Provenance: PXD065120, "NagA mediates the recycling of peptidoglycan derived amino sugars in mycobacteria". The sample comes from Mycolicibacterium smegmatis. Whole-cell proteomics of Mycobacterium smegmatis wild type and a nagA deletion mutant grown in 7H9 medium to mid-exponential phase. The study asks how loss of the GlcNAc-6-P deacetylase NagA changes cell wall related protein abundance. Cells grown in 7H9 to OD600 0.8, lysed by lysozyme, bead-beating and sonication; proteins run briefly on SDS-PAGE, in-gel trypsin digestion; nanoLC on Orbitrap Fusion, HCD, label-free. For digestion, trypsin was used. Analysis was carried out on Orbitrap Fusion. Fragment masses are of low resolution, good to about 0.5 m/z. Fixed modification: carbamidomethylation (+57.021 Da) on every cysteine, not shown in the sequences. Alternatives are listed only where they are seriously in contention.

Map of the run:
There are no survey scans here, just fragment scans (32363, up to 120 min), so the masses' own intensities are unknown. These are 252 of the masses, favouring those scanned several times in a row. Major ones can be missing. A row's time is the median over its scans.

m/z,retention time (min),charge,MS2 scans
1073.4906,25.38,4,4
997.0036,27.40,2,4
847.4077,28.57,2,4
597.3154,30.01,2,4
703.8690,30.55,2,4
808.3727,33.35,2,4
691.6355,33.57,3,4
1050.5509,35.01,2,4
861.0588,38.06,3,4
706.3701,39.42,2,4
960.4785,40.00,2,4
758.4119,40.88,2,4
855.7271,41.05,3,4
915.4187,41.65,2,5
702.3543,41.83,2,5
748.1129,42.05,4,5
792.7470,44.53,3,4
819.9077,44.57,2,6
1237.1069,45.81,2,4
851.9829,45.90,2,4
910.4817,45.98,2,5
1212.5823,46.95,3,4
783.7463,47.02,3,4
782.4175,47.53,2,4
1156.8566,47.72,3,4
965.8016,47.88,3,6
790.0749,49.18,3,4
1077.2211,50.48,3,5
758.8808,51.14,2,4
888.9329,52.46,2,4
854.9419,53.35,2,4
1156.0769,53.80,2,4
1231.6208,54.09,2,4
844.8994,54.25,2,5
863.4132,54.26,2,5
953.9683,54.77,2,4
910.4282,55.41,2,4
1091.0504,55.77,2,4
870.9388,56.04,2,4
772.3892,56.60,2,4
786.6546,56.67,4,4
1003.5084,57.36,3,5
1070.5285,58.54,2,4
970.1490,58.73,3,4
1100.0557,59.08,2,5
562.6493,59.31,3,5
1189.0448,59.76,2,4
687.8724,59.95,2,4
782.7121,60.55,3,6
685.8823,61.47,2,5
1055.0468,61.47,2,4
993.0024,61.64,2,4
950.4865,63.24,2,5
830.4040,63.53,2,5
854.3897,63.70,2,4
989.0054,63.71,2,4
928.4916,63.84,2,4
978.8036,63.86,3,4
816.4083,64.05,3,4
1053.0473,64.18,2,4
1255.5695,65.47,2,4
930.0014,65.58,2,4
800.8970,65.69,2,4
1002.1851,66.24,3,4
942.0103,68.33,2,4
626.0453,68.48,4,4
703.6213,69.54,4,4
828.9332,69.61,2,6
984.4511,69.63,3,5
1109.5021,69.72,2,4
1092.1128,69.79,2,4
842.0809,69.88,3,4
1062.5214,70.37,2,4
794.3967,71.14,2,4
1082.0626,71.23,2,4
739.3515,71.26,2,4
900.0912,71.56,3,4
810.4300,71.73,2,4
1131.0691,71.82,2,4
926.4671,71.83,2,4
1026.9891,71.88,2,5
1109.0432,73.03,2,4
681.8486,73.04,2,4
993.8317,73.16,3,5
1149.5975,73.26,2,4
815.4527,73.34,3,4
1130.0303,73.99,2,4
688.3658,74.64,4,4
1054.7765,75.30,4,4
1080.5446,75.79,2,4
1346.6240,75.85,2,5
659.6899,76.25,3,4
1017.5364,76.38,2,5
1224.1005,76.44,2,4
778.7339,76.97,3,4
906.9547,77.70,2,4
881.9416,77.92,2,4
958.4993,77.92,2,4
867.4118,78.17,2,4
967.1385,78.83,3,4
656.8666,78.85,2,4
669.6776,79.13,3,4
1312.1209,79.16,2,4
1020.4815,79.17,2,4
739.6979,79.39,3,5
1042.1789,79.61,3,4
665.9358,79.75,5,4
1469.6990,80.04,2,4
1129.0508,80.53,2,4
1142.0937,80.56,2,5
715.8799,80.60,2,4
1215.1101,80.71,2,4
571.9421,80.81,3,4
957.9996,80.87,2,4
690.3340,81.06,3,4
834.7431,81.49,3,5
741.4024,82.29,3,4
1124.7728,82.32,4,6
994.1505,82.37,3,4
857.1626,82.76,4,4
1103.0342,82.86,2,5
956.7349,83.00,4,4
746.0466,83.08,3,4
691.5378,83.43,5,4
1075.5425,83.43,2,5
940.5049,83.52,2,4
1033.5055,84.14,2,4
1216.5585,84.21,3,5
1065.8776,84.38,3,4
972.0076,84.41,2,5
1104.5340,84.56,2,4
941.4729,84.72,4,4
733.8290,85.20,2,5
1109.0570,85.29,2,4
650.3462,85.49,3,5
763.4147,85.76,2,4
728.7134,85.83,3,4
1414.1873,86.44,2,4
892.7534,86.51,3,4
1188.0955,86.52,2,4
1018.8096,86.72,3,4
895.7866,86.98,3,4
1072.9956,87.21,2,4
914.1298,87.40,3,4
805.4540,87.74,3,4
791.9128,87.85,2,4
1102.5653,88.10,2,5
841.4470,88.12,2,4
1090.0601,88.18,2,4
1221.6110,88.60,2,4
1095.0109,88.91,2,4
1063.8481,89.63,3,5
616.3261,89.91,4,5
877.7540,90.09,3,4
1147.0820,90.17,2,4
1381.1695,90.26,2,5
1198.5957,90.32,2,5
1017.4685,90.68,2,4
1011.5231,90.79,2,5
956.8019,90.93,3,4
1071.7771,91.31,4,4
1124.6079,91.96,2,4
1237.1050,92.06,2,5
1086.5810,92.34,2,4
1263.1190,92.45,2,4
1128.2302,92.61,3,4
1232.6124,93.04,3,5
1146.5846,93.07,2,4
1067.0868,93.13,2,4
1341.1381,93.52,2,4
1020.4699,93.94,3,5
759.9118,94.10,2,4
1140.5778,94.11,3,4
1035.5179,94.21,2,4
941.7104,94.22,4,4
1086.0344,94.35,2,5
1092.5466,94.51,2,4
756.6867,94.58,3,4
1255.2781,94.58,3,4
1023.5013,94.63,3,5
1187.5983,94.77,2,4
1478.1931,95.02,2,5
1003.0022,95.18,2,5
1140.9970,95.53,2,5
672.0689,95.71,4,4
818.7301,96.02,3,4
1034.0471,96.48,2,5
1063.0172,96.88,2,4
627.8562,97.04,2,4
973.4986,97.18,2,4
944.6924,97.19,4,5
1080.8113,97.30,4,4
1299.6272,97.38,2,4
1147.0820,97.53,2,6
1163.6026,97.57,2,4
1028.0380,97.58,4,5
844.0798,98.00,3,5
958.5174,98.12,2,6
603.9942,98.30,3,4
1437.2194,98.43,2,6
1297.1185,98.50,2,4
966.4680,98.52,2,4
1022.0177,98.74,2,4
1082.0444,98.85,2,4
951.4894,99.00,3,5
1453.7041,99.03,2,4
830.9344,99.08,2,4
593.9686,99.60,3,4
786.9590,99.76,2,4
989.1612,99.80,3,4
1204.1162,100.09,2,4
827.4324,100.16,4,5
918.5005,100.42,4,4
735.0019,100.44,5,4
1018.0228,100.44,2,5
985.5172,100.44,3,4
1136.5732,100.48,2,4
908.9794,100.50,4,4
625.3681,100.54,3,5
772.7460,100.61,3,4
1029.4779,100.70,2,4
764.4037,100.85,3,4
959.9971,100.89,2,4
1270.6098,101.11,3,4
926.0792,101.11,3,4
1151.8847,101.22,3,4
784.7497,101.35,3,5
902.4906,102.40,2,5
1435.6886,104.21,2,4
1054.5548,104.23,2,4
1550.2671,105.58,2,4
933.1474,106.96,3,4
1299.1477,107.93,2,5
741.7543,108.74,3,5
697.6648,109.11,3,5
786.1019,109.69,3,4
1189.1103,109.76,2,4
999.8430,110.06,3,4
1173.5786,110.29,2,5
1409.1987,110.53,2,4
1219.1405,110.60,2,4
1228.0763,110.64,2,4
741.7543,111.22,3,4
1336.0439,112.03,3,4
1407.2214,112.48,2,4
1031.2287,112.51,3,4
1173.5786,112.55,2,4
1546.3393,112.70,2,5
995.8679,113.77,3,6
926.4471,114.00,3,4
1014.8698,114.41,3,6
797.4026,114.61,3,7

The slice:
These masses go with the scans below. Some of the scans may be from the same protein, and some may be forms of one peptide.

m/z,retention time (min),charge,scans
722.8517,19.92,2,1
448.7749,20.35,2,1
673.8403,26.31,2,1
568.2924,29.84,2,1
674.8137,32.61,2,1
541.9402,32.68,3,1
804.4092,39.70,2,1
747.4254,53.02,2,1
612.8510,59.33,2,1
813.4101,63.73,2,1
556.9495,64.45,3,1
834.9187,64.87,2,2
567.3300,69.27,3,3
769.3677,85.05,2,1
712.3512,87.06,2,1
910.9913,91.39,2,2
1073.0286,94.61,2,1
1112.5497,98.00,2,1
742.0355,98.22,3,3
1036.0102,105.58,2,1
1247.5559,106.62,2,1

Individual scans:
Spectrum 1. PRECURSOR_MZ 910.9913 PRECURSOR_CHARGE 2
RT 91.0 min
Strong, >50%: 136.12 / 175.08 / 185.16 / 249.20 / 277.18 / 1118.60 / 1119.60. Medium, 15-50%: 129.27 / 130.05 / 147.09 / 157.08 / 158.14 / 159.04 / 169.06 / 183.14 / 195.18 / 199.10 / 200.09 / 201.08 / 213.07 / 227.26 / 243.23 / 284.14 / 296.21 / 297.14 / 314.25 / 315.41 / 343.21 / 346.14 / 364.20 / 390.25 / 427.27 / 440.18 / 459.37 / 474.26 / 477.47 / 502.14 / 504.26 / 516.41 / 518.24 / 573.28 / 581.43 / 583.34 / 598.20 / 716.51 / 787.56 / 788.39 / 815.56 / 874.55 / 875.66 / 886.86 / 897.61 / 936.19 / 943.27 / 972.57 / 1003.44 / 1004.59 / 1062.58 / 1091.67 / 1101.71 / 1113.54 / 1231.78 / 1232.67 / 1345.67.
Candidates, best first:
1) YLLSLIDESATVQNVR (high)
Source protein: Maltokinase (mak, A0R6D9)
What each peak is:
- 175.08: y1
- 516.41: y4
- 716.51: y6
- 787.56: y7
- 874.55: y8
- 1003.44: y9
- 1118.60: y10
- 1231.78: y11
- 277.18: b2
- 390.25: b3
- 477.47: b4
- 157.08: y1-H2O
- 459.37: b4-H2O
- 249.20: a2
- 1004.59: y9 isotope
- 1119.60: y10 isotope

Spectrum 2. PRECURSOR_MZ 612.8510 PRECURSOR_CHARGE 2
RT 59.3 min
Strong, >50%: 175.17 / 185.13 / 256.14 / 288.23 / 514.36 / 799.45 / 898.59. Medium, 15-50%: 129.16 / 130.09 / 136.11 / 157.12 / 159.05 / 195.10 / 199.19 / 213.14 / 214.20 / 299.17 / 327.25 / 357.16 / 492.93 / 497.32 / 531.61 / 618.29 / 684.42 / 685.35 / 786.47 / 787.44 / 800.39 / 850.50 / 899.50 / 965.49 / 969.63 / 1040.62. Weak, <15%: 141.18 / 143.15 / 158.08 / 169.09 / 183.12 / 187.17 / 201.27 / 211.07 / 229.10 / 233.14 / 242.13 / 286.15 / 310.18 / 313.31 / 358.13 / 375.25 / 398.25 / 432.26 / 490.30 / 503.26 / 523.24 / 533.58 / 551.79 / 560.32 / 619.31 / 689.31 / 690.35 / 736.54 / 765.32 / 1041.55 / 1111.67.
Candidates, best first:
1) LAAAVDAVPELR (high)
Source protein: Maltokinase (mak, A0R6D9)
What each peak is:
- 175.17: y1
- 288.23: y2
- 514.36: y4
- 684.42: y6
- 799.45: y7
- 898.59: y8
- 969.63: y9
- 1040.62: y10
- 1111.67: y11
- 185.13: b2
- 256.14: b3
- 327.25: b4
- 497.32: y4-NH3
- 523.24: b6-H2O
- 299.17: a4
- 398.25: a5
- 157.12: y1-H2O or a2
- 685.35: y6 isotope
- 800.39: y7 isotope
- 899.50: y8 isotope
- 1041.55: y10 isotope

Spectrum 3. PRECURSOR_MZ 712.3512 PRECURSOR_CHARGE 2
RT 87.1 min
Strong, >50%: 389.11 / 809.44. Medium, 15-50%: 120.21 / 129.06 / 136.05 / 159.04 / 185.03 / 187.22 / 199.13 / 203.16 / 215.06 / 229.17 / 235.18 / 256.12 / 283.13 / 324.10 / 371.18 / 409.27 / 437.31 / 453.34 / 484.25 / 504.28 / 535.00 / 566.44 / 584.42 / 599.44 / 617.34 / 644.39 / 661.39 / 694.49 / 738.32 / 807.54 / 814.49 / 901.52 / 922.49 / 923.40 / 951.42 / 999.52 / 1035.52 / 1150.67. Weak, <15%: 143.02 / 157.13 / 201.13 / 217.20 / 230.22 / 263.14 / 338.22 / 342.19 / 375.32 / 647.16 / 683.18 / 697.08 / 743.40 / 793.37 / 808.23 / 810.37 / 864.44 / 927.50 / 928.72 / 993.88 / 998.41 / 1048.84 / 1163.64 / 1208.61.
Candidates, best first:
1) DSADLLAAYELDK (high)
Source protein: Maltokinase (mak, A0R6D9)
What each peak is:
- 375.32: y3
- 504.28: y4
- 738.32: y6
- 809.44: y7
- 922.49: y8
- 1035.52: y9
- 1150.67: y10
- 203.16: b2
- 389.11: b4
- 129.06: y1-H2O
- 185.03: b2-H2O
- 256.12: b3-H2O
- 371.18: b4-H2O
- 484.25: b5-H2O
- 136.05: imm Y
- 810.37: y7 isotope
- 923.40: y8 isotope

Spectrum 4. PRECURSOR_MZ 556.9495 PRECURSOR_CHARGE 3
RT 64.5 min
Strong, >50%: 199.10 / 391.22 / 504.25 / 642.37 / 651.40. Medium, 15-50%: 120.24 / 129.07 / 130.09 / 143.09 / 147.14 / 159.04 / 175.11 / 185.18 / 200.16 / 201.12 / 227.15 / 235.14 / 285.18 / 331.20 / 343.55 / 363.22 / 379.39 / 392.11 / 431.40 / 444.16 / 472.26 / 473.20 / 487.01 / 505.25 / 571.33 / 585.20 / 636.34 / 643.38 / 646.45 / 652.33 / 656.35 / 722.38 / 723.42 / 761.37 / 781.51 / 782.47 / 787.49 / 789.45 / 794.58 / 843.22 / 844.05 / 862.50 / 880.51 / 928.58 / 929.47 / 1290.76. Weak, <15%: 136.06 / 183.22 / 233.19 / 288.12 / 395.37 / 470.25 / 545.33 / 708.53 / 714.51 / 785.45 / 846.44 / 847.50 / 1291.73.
Candidates, best first:
1) RGEELGFGTAFISER (high)
Source protein: Luciferase-like domain-containing protein (MSMEG_2249, A0QUL2)
What each peak is:
- 175.11: y1
- 391.22: y3
- 504.25: y4
- 651.40: y5
- 722.38: y6
- 880.51: y8
- 472.26: b4
- 585.20: b5
- 642.37: b6
- 789.45: b7
- 395.37: b7(2+)
- 846.44: b8
- 862.50: y8-H2O
- 929.47: b9-H2O
- 129.07: a1
- 120.24: imm F
- 392.11: y3 isotope
- 505.25: y4 isotope
- 643.38: b6 isotope
- 652.33: y5 isotope
- 723.42: y6 isotope

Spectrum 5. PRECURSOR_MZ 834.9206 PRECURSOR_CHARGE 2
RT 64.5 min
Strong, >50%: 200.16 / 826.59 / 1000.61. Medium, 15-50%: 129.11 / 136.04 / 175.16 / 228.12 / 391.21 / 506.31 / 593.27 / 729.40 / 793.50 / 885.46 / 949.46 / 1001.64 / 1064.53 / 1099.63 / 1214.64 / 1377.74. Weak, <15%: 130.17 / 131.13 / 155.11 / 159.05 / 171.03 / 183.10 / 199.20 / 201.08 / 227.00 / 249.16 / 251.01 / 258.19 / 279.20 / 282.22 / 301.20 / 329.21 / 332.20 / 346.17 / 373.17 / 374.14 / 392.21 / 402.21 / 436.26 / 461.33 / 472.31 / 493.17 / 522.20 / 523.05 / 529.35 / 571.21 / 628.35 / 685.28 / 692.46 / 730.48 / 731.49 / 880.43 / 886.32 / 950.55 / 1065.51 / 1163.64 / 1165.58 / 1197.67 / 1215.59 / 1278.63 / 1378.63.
Same neutral mass as scan 4, at another charge and at about the same time. The peaks in common include scan 4's b4, y1, y3 and y8.
Candidates, best first:
1) RGEELGFGTAFISER (fairly high)
Source protein: Luciferase-like domain-containing protein (MSMEG_2249, A0QUL2)
What each peak is:
- 175.16: y1
- 391.21: y3
- 880.43: y8
- 1197.67: y11
- 472.31: b4
- 1165.58: b11
- 1278.63: b12
- 373.17: y3-H2O
- 374.14: y3-NH3
- 1000.61: b10-H2O
- 129.11: a1
- 1001.64: b10-H2O isotope

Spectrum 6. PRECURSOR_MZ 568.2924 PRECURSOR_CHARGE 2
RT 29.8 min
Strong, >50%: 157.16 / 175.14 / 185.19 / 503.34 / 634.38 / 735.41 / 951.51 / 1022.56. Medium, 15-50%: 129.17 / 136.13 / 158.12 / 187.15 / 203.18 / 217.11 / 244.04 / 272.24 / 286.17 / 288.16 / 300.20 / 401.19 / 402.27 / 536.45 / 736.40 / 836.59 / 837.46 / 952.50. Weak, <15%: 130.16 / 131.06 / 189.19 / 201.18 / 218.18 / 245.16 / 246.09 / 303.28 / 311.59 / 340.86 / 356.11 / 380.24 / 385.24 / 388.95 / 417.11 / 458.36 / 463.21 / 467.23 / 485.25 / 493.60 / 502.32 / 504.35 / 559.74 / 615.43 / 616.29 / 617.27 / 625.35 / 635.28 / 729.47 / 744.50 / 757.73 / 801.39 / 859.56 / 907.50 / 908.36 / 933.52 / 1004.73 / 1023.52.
Candidates, best first:
1) LADTTMTVQR (high)
Source protein: Maltokinase (mak, A0R6D9)
What each peak is:
- 175.14: y1
- 303.28: y2
- 402.27: y3
- 503.34: y4
- 634.38: y5
- 735.41: y6
- 836.59: y7
- 951.51: y8
- 1022.56: y9
- 185.19: b2
- 300.20: b3
- 401.19: b4
- 502.32: b5
- 286.17: y2-NH3
- 385.24: y3-NH3
- 272.24: a3
- 157.16: a2 or y1-H2O
- 933.52: y8-H2O or a9
- 504.35: y4 isotope
- 635.28: y5 isotope
- 736.40: y6 isotope
- 837.46: y7 isotope
- 952.50: y8 isotope
- 1023.52: y9 isotope

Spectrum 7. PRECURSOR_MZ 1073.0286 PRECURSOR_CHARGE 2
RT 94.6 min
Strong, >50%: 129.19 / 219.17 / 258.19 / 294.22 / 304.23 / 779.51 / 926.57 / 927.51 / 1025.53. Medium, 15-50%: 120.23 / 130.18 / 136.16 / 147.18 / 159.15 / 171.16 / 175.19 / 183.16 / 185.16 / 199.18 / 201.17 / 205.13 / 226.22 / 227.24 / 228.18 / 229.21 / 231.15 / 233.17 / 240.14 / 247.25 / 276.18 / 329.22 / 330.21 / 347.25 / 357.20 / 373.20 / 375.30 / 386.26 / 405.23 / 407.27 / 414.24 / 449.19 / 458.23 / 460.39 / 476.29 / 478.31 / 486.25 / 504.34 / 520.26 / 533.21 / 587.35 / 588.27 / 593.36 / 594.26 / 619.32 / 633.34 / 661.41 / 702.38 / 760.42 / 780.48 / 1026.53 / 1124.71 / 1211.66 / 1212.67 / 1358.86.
Candidates, best first:
1) VFGAEQSNTSVVFGEDAIFK (high)
Source protein: Maltokinase (mak, A0R6D9)
What each peak is:
- 147.18: y1
- 294.22: y2
- 407.27: y3
- 478.31: y4
- 593.36: y5
- 779.51: y7
- 926.57: y8
- 1025.53: y9
- 1124.71: y10
- 1211.66: y11
- 247.25: b2
- 304.23: b3
- 375.30: b4
- 504.34: b5
- 129.19: y1-H2O
- 460.39: y4-H2O
- 357.20: b4-H2O
- 486.25: b5-H2O
- 702.38: b7-NH3
- 219.17: a2
- 276.18: a3
- 347.25: a4
- 476.29: a5
- 120.23: imm F
- 780.48: y7 isotope
- 927.51: y8 isotope
- 1026.53: y9 isotope
- 1212.67: y11 isotope

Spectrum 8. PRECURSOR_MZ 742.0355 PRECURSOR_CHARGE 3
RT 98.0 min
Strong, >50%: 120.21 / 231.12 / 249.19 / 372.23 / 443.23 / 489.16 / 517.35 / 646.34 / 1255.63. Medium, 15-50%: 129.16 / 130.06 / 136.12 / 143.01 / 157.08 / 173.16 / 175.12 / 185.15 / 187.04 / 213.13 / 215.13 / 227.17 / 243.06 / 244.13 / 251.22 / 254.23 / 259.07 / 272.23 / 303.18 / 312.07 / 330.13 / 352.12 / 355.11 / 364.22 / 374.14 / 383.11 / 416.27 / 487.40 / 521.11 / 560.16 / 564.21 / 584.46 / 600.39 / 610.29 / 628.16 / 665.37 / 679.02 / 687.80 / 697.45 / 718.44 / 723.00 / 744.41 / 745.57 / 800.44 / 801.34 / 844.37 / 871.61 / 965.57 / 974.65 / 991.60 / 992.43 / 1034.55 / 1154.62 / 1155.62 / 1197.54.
Candidates, best first:
1) EFDDVILHTYFTPETLQR (high)
Source protein: Luciferase-like domain-containing protein (MSMEG_2249, A0QUL2)
What each peak is:
- 175.12: y1
- 303.18: y2
- 416.27: y3
- 517.35: y4
- 646.34: y5
- 372.23: y6(2+)
- 844.37: y7
- 991.60: y8
- 1154.62: y9
- 1255.63: y10
- 974.65: y16(2+)
- 254.23: b4(2+)
- 157.08: y1-H2O
- 374.14: b3-H2O
- 489.16: b4-H2O
- 249.19: a2
- 364.22: a3
- 259.07: b2-H2O or y4(2+)
- 120.21: imm F
- 136.12: imm Y
- 992.43: y8 isotope
- 1155.62: y9 isotope

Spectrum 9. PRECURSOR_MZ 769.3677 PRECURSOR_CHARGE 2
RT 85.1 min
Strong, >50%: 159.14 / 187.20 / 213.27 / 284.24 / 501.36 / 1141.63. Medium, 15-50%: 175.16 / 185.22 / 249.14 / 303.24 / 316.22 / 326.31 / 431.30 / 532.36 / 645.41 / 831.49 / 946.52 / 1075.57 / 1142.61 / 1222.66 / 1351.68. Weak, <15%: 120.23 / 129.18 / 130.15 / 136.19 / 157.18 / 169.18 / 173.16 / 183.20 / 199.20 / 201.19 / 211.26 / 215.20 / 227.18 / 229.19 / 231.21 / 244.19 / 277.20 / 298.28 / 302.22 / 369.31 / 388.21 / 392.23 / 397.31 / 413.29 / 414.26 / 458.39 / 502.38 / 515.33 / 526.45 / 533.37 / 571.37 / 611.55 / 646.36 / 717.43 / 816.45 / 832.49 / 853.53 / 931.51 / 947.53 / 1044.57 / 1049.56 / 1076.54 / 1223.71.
Candidates, best first:
1) SVEFEDWLTQQR (high)
Source protein: Maltokinase (mak, A0R6D9)
What each peak is:
- 175.16: y1
- 303.24: y2
- 431.30: y3
- 532.36: y4
- 645.41: y5
- 831.49: y6
- 946.52: y7
- 1075.57: y8
- 1222.66: y9
- 1351.68: y10
- 187.20: b2
- 316.22: b3
- 157.18: y1-H2O
- 413.29: y3-H2O
- 414.26: y3-NH3
- 515.33: y4-NH3
- 169.18: b2-H2O
- 298.28: b3-H2O
- 120.23: imm F
- 533.37: y4 isotope
- 646.36: y5 isotope
- 832.49: y6 isotope
- 947.53: y7 isotope
- 1076.54: y8 isotope
- 1223.71: y9 isotope

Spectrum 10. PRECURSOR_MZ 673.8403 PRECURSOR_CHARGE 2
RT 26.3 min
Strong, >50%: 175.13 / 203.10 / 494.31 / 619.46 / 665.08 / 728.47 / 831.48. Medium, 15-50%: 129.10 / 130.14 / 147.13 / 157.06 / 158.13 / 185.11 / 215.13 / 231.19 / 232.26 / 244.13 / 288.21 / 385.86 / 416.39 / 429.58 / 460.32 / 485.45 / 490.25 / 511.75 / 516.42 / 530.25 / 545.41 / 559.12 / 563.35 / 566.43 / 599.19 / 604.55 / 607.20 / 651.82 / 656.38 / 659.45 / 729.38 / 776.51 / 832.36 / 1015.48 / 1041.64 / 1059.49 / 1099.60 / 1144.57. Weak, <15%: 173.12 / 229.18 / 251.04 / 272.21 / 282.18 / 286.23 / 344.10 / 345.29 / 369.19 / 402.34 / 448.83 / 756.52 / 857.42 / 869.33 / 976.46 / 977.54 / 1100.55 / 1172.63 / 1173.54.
Candidates, best first:
1) MVERPDETTIR (high)
Source protein: Hydrolase (MSMEG_3336, A0QXK5)
What each peak is:
- 175.13: y1
- 288.21: y2
- 490.25: y4
- 619.46: y5
- 831.48: y7
- 416.39: y7(2+)
- 494.31: y8(2+)
- 559.12: y9(2+)
- 231.19: b2
- 516.42: b4
- 728.47: b6
- 857.42: b7
- 1059.49: b9
- 1172.63: b10
- 158.13: y1-NH3
- 1099.60: y9-NH3
- 203.10: a2
- 665.08: precursor-H2O(2+)
- 729.38: b6 isotope
- 832.36: y7 isotope
- 1100.55: y9-NH3 isotope

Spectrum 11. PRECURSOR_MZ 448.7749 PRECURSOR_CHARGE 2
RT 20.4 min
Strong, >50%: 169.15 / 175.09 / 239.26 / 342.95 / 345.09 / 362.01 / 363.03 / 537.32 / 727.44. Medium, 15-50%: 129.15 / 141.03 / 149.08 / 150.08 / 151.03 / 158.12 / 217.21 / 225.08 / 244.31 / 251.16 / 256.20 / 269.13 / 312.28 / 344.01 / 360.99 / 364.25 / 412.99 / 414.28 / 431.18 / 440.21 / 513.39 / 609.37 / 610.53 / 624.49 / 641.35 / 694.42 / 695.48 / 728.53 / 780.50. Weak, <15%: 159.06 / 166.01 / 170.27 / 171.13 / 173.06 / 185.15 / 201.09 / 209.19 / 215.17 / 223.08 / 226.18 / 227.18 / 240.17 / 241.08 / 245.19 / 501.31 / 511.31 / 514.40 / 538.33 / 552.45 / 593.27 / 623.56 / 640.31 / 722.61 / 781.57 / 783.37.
Candidates, best first:
1) VRQPAGIR (high)
Source protein: Hydrolase (MSMEG_3336, A0QXK5)
What each peak is:
- 175.09: y1
- 345.09: y3
- 513.39: y5
- 641.35: y6
- 256.20: b2
- 609.37: b6
- 158.12: y1-NH3
- 514.40: y5 isotope
- 610.53: b6 isotope

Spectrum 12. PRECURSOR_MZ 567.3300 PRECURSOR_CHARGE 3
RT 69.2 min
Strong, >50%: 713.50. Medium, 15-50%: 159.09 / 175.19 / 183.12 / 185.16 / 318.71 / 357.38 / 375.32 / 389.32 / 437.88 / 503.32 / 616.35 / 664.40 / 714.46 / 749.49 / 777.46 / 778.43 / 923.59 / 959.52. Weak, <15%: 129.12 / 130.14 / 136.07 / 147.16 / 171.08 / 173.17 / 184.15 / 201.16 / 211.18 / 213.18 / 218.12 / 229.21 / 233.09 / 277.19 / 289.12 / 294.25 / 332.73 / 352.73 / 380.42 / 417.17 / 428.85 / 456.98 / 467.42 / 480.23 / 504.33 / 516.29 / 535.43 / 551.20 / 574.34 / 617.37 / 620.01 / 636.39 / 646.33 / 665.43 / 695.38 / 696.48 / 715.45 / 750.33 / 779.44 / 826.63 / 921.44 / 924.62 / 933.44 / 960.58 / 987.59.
Candidates, best first:
1) HRPSWLPIPLGSIAR (high)
Source protein: Maltokinase (mak, A0R6D9)
What each peak is:
- 175.19: y1
- 503.32: y5
- 616.35: y6
- 713.50: y7
- 357.38: y7(2+)
- 826.63: y8
- 923.59: y9
- 294.25: b2
- 664.40: b5
- 332.73: b5(2+)
- 777.46: b6
- 389.32: b6(2+)
- 437.88: b7(2+)
- 987.59: b8
- 229.21: y2-NH3
- 696.48: y7-NH3
- 277.19: b2-NH3
- 380.42: b6-H2O(2+)
- 636.39: a5
- 749.49: a6
- 159.09: imm W
- 504.33: y5 isotope
- 617.37: y6 isotope
- 665.43: b5 isotope
- 714.46: y7 isotope
- 778.43: b6 isotope
- 924.62: y9 isotope

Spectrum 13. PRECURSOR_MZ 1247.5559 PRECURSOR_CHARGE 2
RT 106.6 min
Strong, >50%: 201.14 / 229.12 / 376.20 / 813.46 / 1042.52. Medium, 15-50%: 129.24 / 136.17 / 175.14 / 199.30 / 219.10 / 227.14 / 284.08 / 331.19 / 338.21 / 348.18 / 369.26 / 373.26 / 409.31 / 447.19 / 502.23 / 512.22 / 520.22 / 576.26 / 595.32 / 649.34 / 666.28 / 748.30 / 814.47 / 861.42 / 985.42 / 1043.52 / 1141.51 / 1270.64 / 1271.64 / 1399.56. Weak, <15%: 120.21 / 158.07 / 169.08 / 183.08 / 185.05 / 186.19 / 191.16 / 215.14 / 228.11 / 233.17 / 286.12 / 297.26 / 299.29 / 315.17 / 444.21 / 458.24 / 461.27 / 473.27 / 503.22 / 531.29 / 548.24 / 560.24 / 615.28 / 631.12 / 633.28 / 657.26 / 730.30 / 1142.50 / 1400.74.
Candidates, best first:
1) DLFAEGDLYAEEVGGDFAGEAYR (high)
Source protein: Maltokinase (mak, A0R6D9)
What each peak is:
- 175.14: y1
- 338.21: y2
- 409.31: y3
- 595.32: y5
- 666.28: y6
- 813.46: y7
- 985.42: y9
- 1042.52: y10
- 1141.51: y11
- 1270.64: y12
- 1399.56: y13
- 229.12: b2
- 376.20: b3
- 447.19: b4
- 576.26: b5
- 633.28: b6
- 748.30: b7
- 861.42: b8
- 158.07: y1-NH3
- 520.22: y4-H2O
- 649.34: y6-NH3
- 615.28: b6-H2O
- 730.30: b7-H2O
- 201.14: a2
- 348.18: a3
- 548.24: a5
- 120.21: imm F
- 136.17: imm Y
- 814.47: y7 isotope
- 1043.52: y10 isotope
- 1142.50: y11 isotope
- 1271.64: y12 isotope
- 1400.74: y13 isotope

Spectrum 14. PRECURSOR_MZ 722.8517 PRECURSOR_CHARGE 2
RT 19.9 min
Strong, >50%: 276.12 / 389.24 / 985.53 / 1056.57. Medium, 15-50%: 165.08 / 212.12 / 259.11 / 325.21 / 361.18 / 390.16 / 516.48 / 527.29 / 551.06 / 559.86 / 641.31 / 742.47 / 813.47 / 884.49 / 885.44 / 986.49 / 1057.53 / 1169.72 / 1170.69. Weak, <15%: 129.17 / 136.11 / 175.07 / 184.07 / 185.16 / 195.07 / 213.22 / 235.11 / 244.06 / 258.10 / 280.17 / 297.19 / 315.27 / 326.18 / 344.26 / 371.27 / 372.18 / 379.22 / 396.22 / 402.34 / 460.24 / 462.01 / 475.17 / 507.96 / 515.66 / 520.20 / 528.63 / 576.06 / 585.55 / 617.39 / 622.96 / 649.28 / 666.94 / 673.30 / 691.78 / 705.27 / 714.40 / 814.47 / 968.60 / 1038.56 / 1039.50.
Candidates, best first:
1) M(ox)QIATAATNHNTR (high)
Source protein: Luciferase-like domain-containing protein (MSMEG_2249, A0QUL2)
What each peak is:
- 175.07: y1
- 527.29: y4
- 641.31: y5
- 742.47: y6
- 813.47: y7
- 884.49: y8
- 985.53: y9
- 1056.57: y10
- 1169.72: y11
- 389.24: b3
- 460.24: b4
- 968.60: y9-NH3
- 258.10: b2-H2O
- 259.11: b2-NH3
- 371.27: b3-H2O
- 361.18: a3
- 276.12: b2 or y2
- 585.55: y11(2+) or b11(2+)
- 1038.56: b10-NH3 or y10-H2O
- 814.47: y7 isotope
- 885.44: y8 isotope
- 986.49: y9 isotope
- 1057.53: y10 isotope
- 1170.69: y11 isotope

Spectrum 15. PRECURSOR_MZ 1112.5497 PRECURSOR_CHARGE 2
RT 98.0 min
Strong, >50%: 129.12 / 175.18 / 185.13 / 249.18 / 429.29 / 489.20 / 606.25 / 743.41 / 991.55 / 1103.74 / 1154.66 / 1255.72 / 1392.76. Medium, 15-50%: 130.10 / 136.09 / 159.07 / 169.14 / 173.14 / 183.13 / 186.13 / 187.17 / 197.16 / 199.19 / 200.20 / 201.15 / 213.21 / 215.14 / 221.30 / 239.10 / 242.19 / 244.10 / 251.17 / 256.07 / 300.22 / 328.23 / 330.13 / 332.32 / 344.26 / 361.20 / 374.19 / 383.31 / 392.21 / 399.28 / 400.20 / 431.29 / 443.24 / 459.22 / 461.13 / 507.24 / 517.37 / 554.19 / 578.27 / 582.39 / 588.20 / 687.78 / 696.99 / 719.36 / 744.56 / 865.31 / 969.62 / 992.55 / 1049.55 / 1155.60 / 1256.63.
Same neutral mass as scan 8, at another charge and at about the same time. The peaks in common include that scan's y1, y4, y8, y9 and y10.
Candidates, best first:
1) EFDDVILHTYFTPETLQR (high)
Source protein: Luciferase-like domain-containing protein (MSMEG_2249, A0QUL2)
What each peak is:
- 175.18: y1
- 517.37: y4
- 743.41: y6
- 991.55: y8
- 1154.66: y9
- 1255.72: y10
- 1392.76: y11
- 696.99: y11(2+)
- 392.21: b3
- 507.24: b4
- 606.25: b5
- 719.36: b6
- 969.62: b8
- 374.19: b3-H2O
- 489.20: b4-H2O
- 249.18: a2
- 1103.74: precursor-H2O(2+)
- 136.09: imm Y
- 744.56: y6 isotope
- 992.55: y8 isotope
- 1155.60: y9 isotope
- 1256.63: y10 isotope

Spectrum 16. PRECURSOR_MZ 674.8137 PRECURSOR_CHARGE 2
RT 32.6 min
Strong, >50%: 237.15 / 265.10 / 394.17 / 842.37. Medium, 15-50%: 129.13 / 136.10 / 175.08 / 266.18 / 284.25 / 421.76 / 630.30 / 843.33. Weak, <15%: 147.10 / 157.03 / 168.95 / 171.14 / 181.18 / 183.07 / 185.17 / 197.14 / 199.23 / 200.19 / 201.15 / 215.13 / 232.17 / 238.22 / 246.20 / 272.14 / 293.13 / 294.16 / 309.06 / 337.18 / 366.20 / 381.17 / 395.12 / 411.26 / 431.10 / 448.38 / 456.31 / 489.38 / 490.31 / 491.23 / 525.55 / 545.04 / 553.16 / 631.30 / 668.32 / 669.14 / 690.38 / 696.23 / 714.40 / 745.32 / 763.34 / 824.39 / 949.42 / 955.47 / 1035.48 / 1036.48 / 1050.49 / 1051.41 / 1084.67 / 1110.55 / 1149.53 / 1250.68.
Candidates, best first:
1) TYEIPDSMQHK (high)
Source protein: Cupin 2 conserved barrel domain protein (MSMEI_3314, I7G1T2)
What each peak is:
- 147.10: y1
- 284.25: y2
- 630.30: y5
- 745.32: y6
- 842.37: y7
- 421.76: y7(2+)
- 955.47: y8
- 265.10: b2
- 394.17: b3
- 129.13: y1-H2O
- 824.39: y7-H2O
- 489.38: b4-H2O
- 237.15: a2
- 366.20: a3
- 136.10: imm Y
- 395.12: b3 isotope
- 631.30: y5 isotope
- 843.33: y7 isotope

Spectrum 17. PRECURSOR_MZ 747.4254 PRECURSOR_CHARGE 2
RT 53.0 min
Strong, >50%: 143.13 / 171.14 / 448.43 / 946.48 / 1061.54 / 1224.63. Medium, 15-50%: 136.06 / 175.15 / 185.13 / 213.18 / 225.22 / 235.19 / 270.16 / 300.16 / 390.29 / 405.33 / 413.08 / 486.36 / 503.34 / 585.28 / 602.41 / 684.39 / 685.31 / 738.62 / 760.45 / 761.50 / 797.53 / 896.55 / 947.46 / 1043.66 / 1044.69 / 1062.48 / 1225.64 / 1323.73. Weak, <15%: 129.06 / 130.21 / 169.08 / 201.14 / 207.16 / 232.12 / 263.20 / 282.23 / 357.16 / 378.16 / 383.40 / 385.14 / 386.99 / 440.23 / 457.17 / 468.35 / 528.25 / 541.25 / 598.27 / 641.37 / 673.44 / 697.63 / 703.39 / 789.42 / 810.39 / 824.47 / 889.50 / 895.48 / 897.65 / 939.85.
Candidates, best first:
1) VISLADAPEIPGRR (high)
Source protein: Cupin 2 conserved barrel domain protein (MSMEI_3314, I7G1T2)
What each peak is:
- 175.15: y1
- 598.27: y5
- 824.47: y7
- 895.48: y8
- 448.43: y8(2+)
- 541.25: y10(2+)
- 641.37: y12(2+)
- 213.18: b2
- 300.16: b3
- 896.55: b9
- 468.35: y4-NH3
- 282.23: b3-H2O
- 185.13: a2
- 413.08: b4 or y7(2+)
- 738.62: precursor-H2O(2+)
- 897.65: b9 isotope

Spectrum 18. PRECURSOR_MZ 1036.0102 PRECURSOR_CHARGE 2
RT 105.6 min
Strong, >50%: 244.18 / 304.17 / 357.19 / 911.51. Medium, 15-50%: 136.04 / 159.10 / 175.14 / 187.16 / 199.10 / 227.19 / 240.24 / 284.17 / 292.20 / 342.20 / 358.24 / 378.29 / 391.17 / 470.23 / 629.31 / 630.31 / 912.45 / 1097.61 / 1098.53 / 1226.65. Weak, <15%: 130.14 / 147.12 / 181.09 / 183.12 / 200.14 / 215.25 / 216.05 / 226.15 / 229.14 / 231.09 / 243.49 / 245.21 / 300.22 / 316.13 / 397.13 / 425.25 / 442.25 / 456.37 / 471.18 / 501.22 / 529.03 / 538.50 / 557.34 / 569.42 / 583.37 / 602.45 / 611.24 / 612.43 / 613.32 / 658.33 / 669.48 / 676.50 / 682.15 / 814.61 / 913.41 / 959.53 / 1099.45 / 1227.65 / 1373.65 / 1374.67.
Candidates, best first:
1) GWLLIDFEGEPGQPLDER (high)
Source protein: Maltokinase (mak, A0R6D9)
What each peak is:
- 175.14: y1
- 304.17: y2
- 629.31: y5
- 911.51: y8
- 1097.61: y10
- 1226.65: y11
- 1373.65: y12
- 244.18: b2
- 357.19: b3
- 470.23: b4
- 583.37: b5
- 226.15: b2-H2O
- 216.05: a2
- 442.25: a4
- 159.10: imm W
- 358.24: b3 isotope
- 471.18: b4 isotope
- 630.31: y5 isotope
- 912.45: y8 isotope
- 1098.53: y10 isotope
- 1227.65: y11 isotope

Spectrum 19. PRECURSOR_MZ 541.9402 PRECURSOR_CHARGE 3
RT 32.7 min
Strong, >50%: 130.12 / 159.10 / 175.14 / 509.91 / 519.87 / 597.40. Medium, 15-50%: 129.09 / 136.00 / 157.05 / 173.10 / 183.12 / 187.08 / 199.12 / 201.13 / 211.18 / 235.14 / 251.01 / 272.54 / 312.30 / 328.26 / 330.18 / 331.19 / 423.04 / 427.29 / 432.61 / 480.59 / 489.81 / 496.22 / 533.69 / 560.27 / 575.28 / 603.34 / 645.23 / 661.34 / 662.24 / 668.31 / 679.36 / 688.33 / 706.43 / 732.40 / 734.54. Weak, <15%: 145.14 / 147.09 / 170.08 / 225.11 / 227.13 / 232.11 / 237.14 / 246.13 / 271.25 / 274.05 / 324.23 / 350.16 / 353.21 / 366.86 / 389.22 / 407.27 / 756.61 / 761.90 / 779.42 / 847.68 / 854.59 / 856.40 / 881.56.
Candidates, best first:
1) HPLITGSWATTM(ox)HR (high)
Source protein: Luciferase-like domain-containing protein (MSMEG_2249, A0QUL2)
What each peak is:
- 175.14: y1
- 312.30: y2
- 560.27: y4
- 661.34: y5
- 732.40: y6
- 366.86: y6(2+)
- 235.14: b2
- 706.43: b7
- 331.19: y5(2+) or b3-NH3
- 159.10: imm W
- 662.24: y5 isotope

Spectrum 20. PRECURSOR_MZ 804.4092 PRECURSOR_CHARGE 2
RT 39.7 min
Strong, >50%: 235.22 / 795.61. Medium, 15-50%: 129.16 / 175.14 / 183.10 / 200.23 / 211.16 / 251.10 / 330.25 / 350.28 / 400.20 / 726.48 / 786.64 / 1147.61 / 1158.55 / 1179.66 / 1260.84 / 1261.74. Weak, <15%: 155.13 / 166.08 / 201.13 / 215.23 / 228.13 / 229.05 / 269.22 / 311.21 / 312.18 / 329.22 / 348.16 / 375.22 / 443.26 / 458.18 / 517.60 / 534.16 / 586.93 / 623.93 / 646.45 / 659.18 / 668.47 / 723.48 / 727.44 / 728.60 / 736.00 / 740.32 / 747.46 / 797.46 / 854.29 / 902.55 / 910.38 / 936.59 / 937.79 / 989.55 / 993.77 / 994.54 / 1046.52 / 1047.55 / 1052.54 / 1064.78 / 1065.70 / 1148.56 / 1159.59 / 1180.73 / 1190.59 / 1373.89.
Candidates, best first:
1) HPLITGSWATTMHR (high)
Source protein: Luciferase-like domain-containing protein (MSMEG_2249, A0QUL2)
What each peak is:
- 175.14: y1
- 902.55: y7
- 989.55: y8
- 1046.52: y9
- 1147.61: y10
- 1260.84: y11
- 1373.89: y12
- 736.00: y13(2+)
- 235.22: b2
- 348.16: b3
- 330.25: b3-H2O
- 795.61: precursor-H2O(2+)
- 1047.55: y9 isotope
- 1148.56: y10 isotope
- 1261.74: y11 isotope

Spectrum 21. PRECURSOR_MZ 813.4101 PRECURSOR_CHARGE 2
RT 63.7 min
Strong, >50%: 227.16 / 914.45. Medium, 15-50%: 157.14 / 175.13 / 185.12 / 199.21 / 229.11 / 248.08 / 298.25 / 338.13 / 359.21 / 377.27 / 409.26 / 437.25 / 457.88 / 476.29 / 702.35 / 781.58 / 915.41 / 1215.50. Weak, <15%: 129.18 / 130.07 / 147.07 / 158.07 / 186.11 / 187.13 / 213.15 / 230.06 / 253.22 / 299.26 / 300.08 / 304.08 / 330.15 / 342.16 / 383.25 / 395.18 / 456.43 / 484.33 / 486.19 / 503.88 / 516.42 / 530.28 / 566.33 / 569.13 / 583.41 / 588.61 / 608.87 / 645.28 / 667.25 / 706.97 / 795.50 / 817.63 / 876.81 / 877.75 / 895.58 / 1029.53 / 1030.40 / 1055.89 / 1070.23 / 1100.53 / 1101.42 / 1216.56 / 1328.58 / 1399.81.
Candidates, best first:
1) ILAIDADPDGGNLADR (high)
Source protein: CobQ/CobB/MinD/ParA nucleotide binding domain-containing protein (MSMEG_0067, A0QNJ7)
What each peak is:
- 175.13: y1
- 645.28: y6
- 702.35: y7
- 409.26: y8(2+)
- 914.45: y9
- 457.88: y9(2+)
- 1029.53: y10
- 1100.53: y11
- 1215.50: y12
- 1328.58: y13
- 1399.81: y14
- 227.16: b2
- 298.25: b3
- 157.14: y1-H2O
- 199.21: a2
- 383.25: a4
- 915.41: y9 isotope
- 1030.40: y10 isotope
- 1101.42: y11 isotope
- 1216.56: y12 isotope

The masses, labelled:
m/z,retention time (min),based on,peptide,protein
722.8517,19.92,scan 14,M(ox)QIATAATNHNTR,Luciferase-like domain-containing protein (A0QUL2)
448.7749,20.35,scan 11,VRQPAGIR,Hydrolase (A0QXK5)
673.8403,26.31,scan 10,MVERPDETTIR,Hydrolase (A0QXK5)
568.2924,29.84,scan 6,LADTTMTVQR,mak
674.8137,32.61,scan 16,TYEIPDSMQHK,Cupin 2 conserved barrel domain protein (I7G1T2)
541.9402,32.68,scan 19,HPLITGSWATTM(ox)HR,Luciferase-like domain-containing protein (A0QUL2)
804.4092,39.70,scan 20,HPLITGSWATTMHR,Luciferase-like domain-containing protein (A0QUL2)
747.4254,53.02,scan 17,VISLADAPEIPGRR,Cupin 2 conserved barrel domain protein (I7G1T2)
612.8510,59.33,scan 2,LAAAVDAVPELR,mak
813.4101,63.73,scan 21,ILAIDADPDGGNLADR,CobQ/CobB/MinD/ParA nucleotide binding domain-containing protein (A0QNJ7)
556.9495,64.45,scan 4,RGEELGFGTAFISER,Luciferase-like domain-containing protein (A0QUL2)
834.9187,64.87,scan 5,RGEELGFGTAFISER,Luciferase-like domain-containing protein (A0QUL2)
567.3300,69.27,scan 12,HRPSWLPIPLGSIAR,mak
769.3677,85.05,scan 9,SVEFEDWLTQQR,mak
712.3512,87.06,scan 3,DSADLLAAYELDK,mak
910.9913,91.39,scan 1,YLLSLIDESATVQNVR,mak
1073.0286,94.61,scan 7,VFGAEQSNTSVVFGEDAIFK,mak
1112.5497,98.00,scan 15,EFDDVILHTYFTPETLQR,Luciferase-like domain-containing protein (A0QUL2)
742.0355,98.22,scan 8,EFDDVILHTYFTPETLQR,Luciferase-like domain-containing protein (A0QUL2)
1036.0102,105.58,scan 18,GWLLIDFEGEPGQPLDER,mak
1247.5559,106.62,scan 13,DLFAEGDLYAEEVGGDFAGEAYR,mak

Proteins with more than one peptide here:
- Scans 1, 2, 3, 6, 7, 9, 12, 13 and 18: 9 peptides of Maltokinase (mak, A0R6D9). These scans cover residues 2-13, 94-109, 126-145, 213-235, 267-278, 291-300, 316-333, 401-413 and 424-438 of its 441 residues.
- Scans 4, 5, 8, 14, 15, 19 and 20: 4 peptides of Luciferase-like domain-containing protein (MSMEG_2249, A0QUL2). These scans cover residues 60-74, 94-120 and 208-225 of its 376 residues.
- Scans 10 and 11: 2 peptides of Hydrolase (MSMEG_3336, A0QXK5). These scans cover residues 1-11 and 176-183 of its 255 residues.
- Scans 16 and 17: 2 peptides of Cupin 2 conserved barrel domain protein (MSMEI_3314, I7G1T2). These scans cover residues 12-36 of its 144 residues.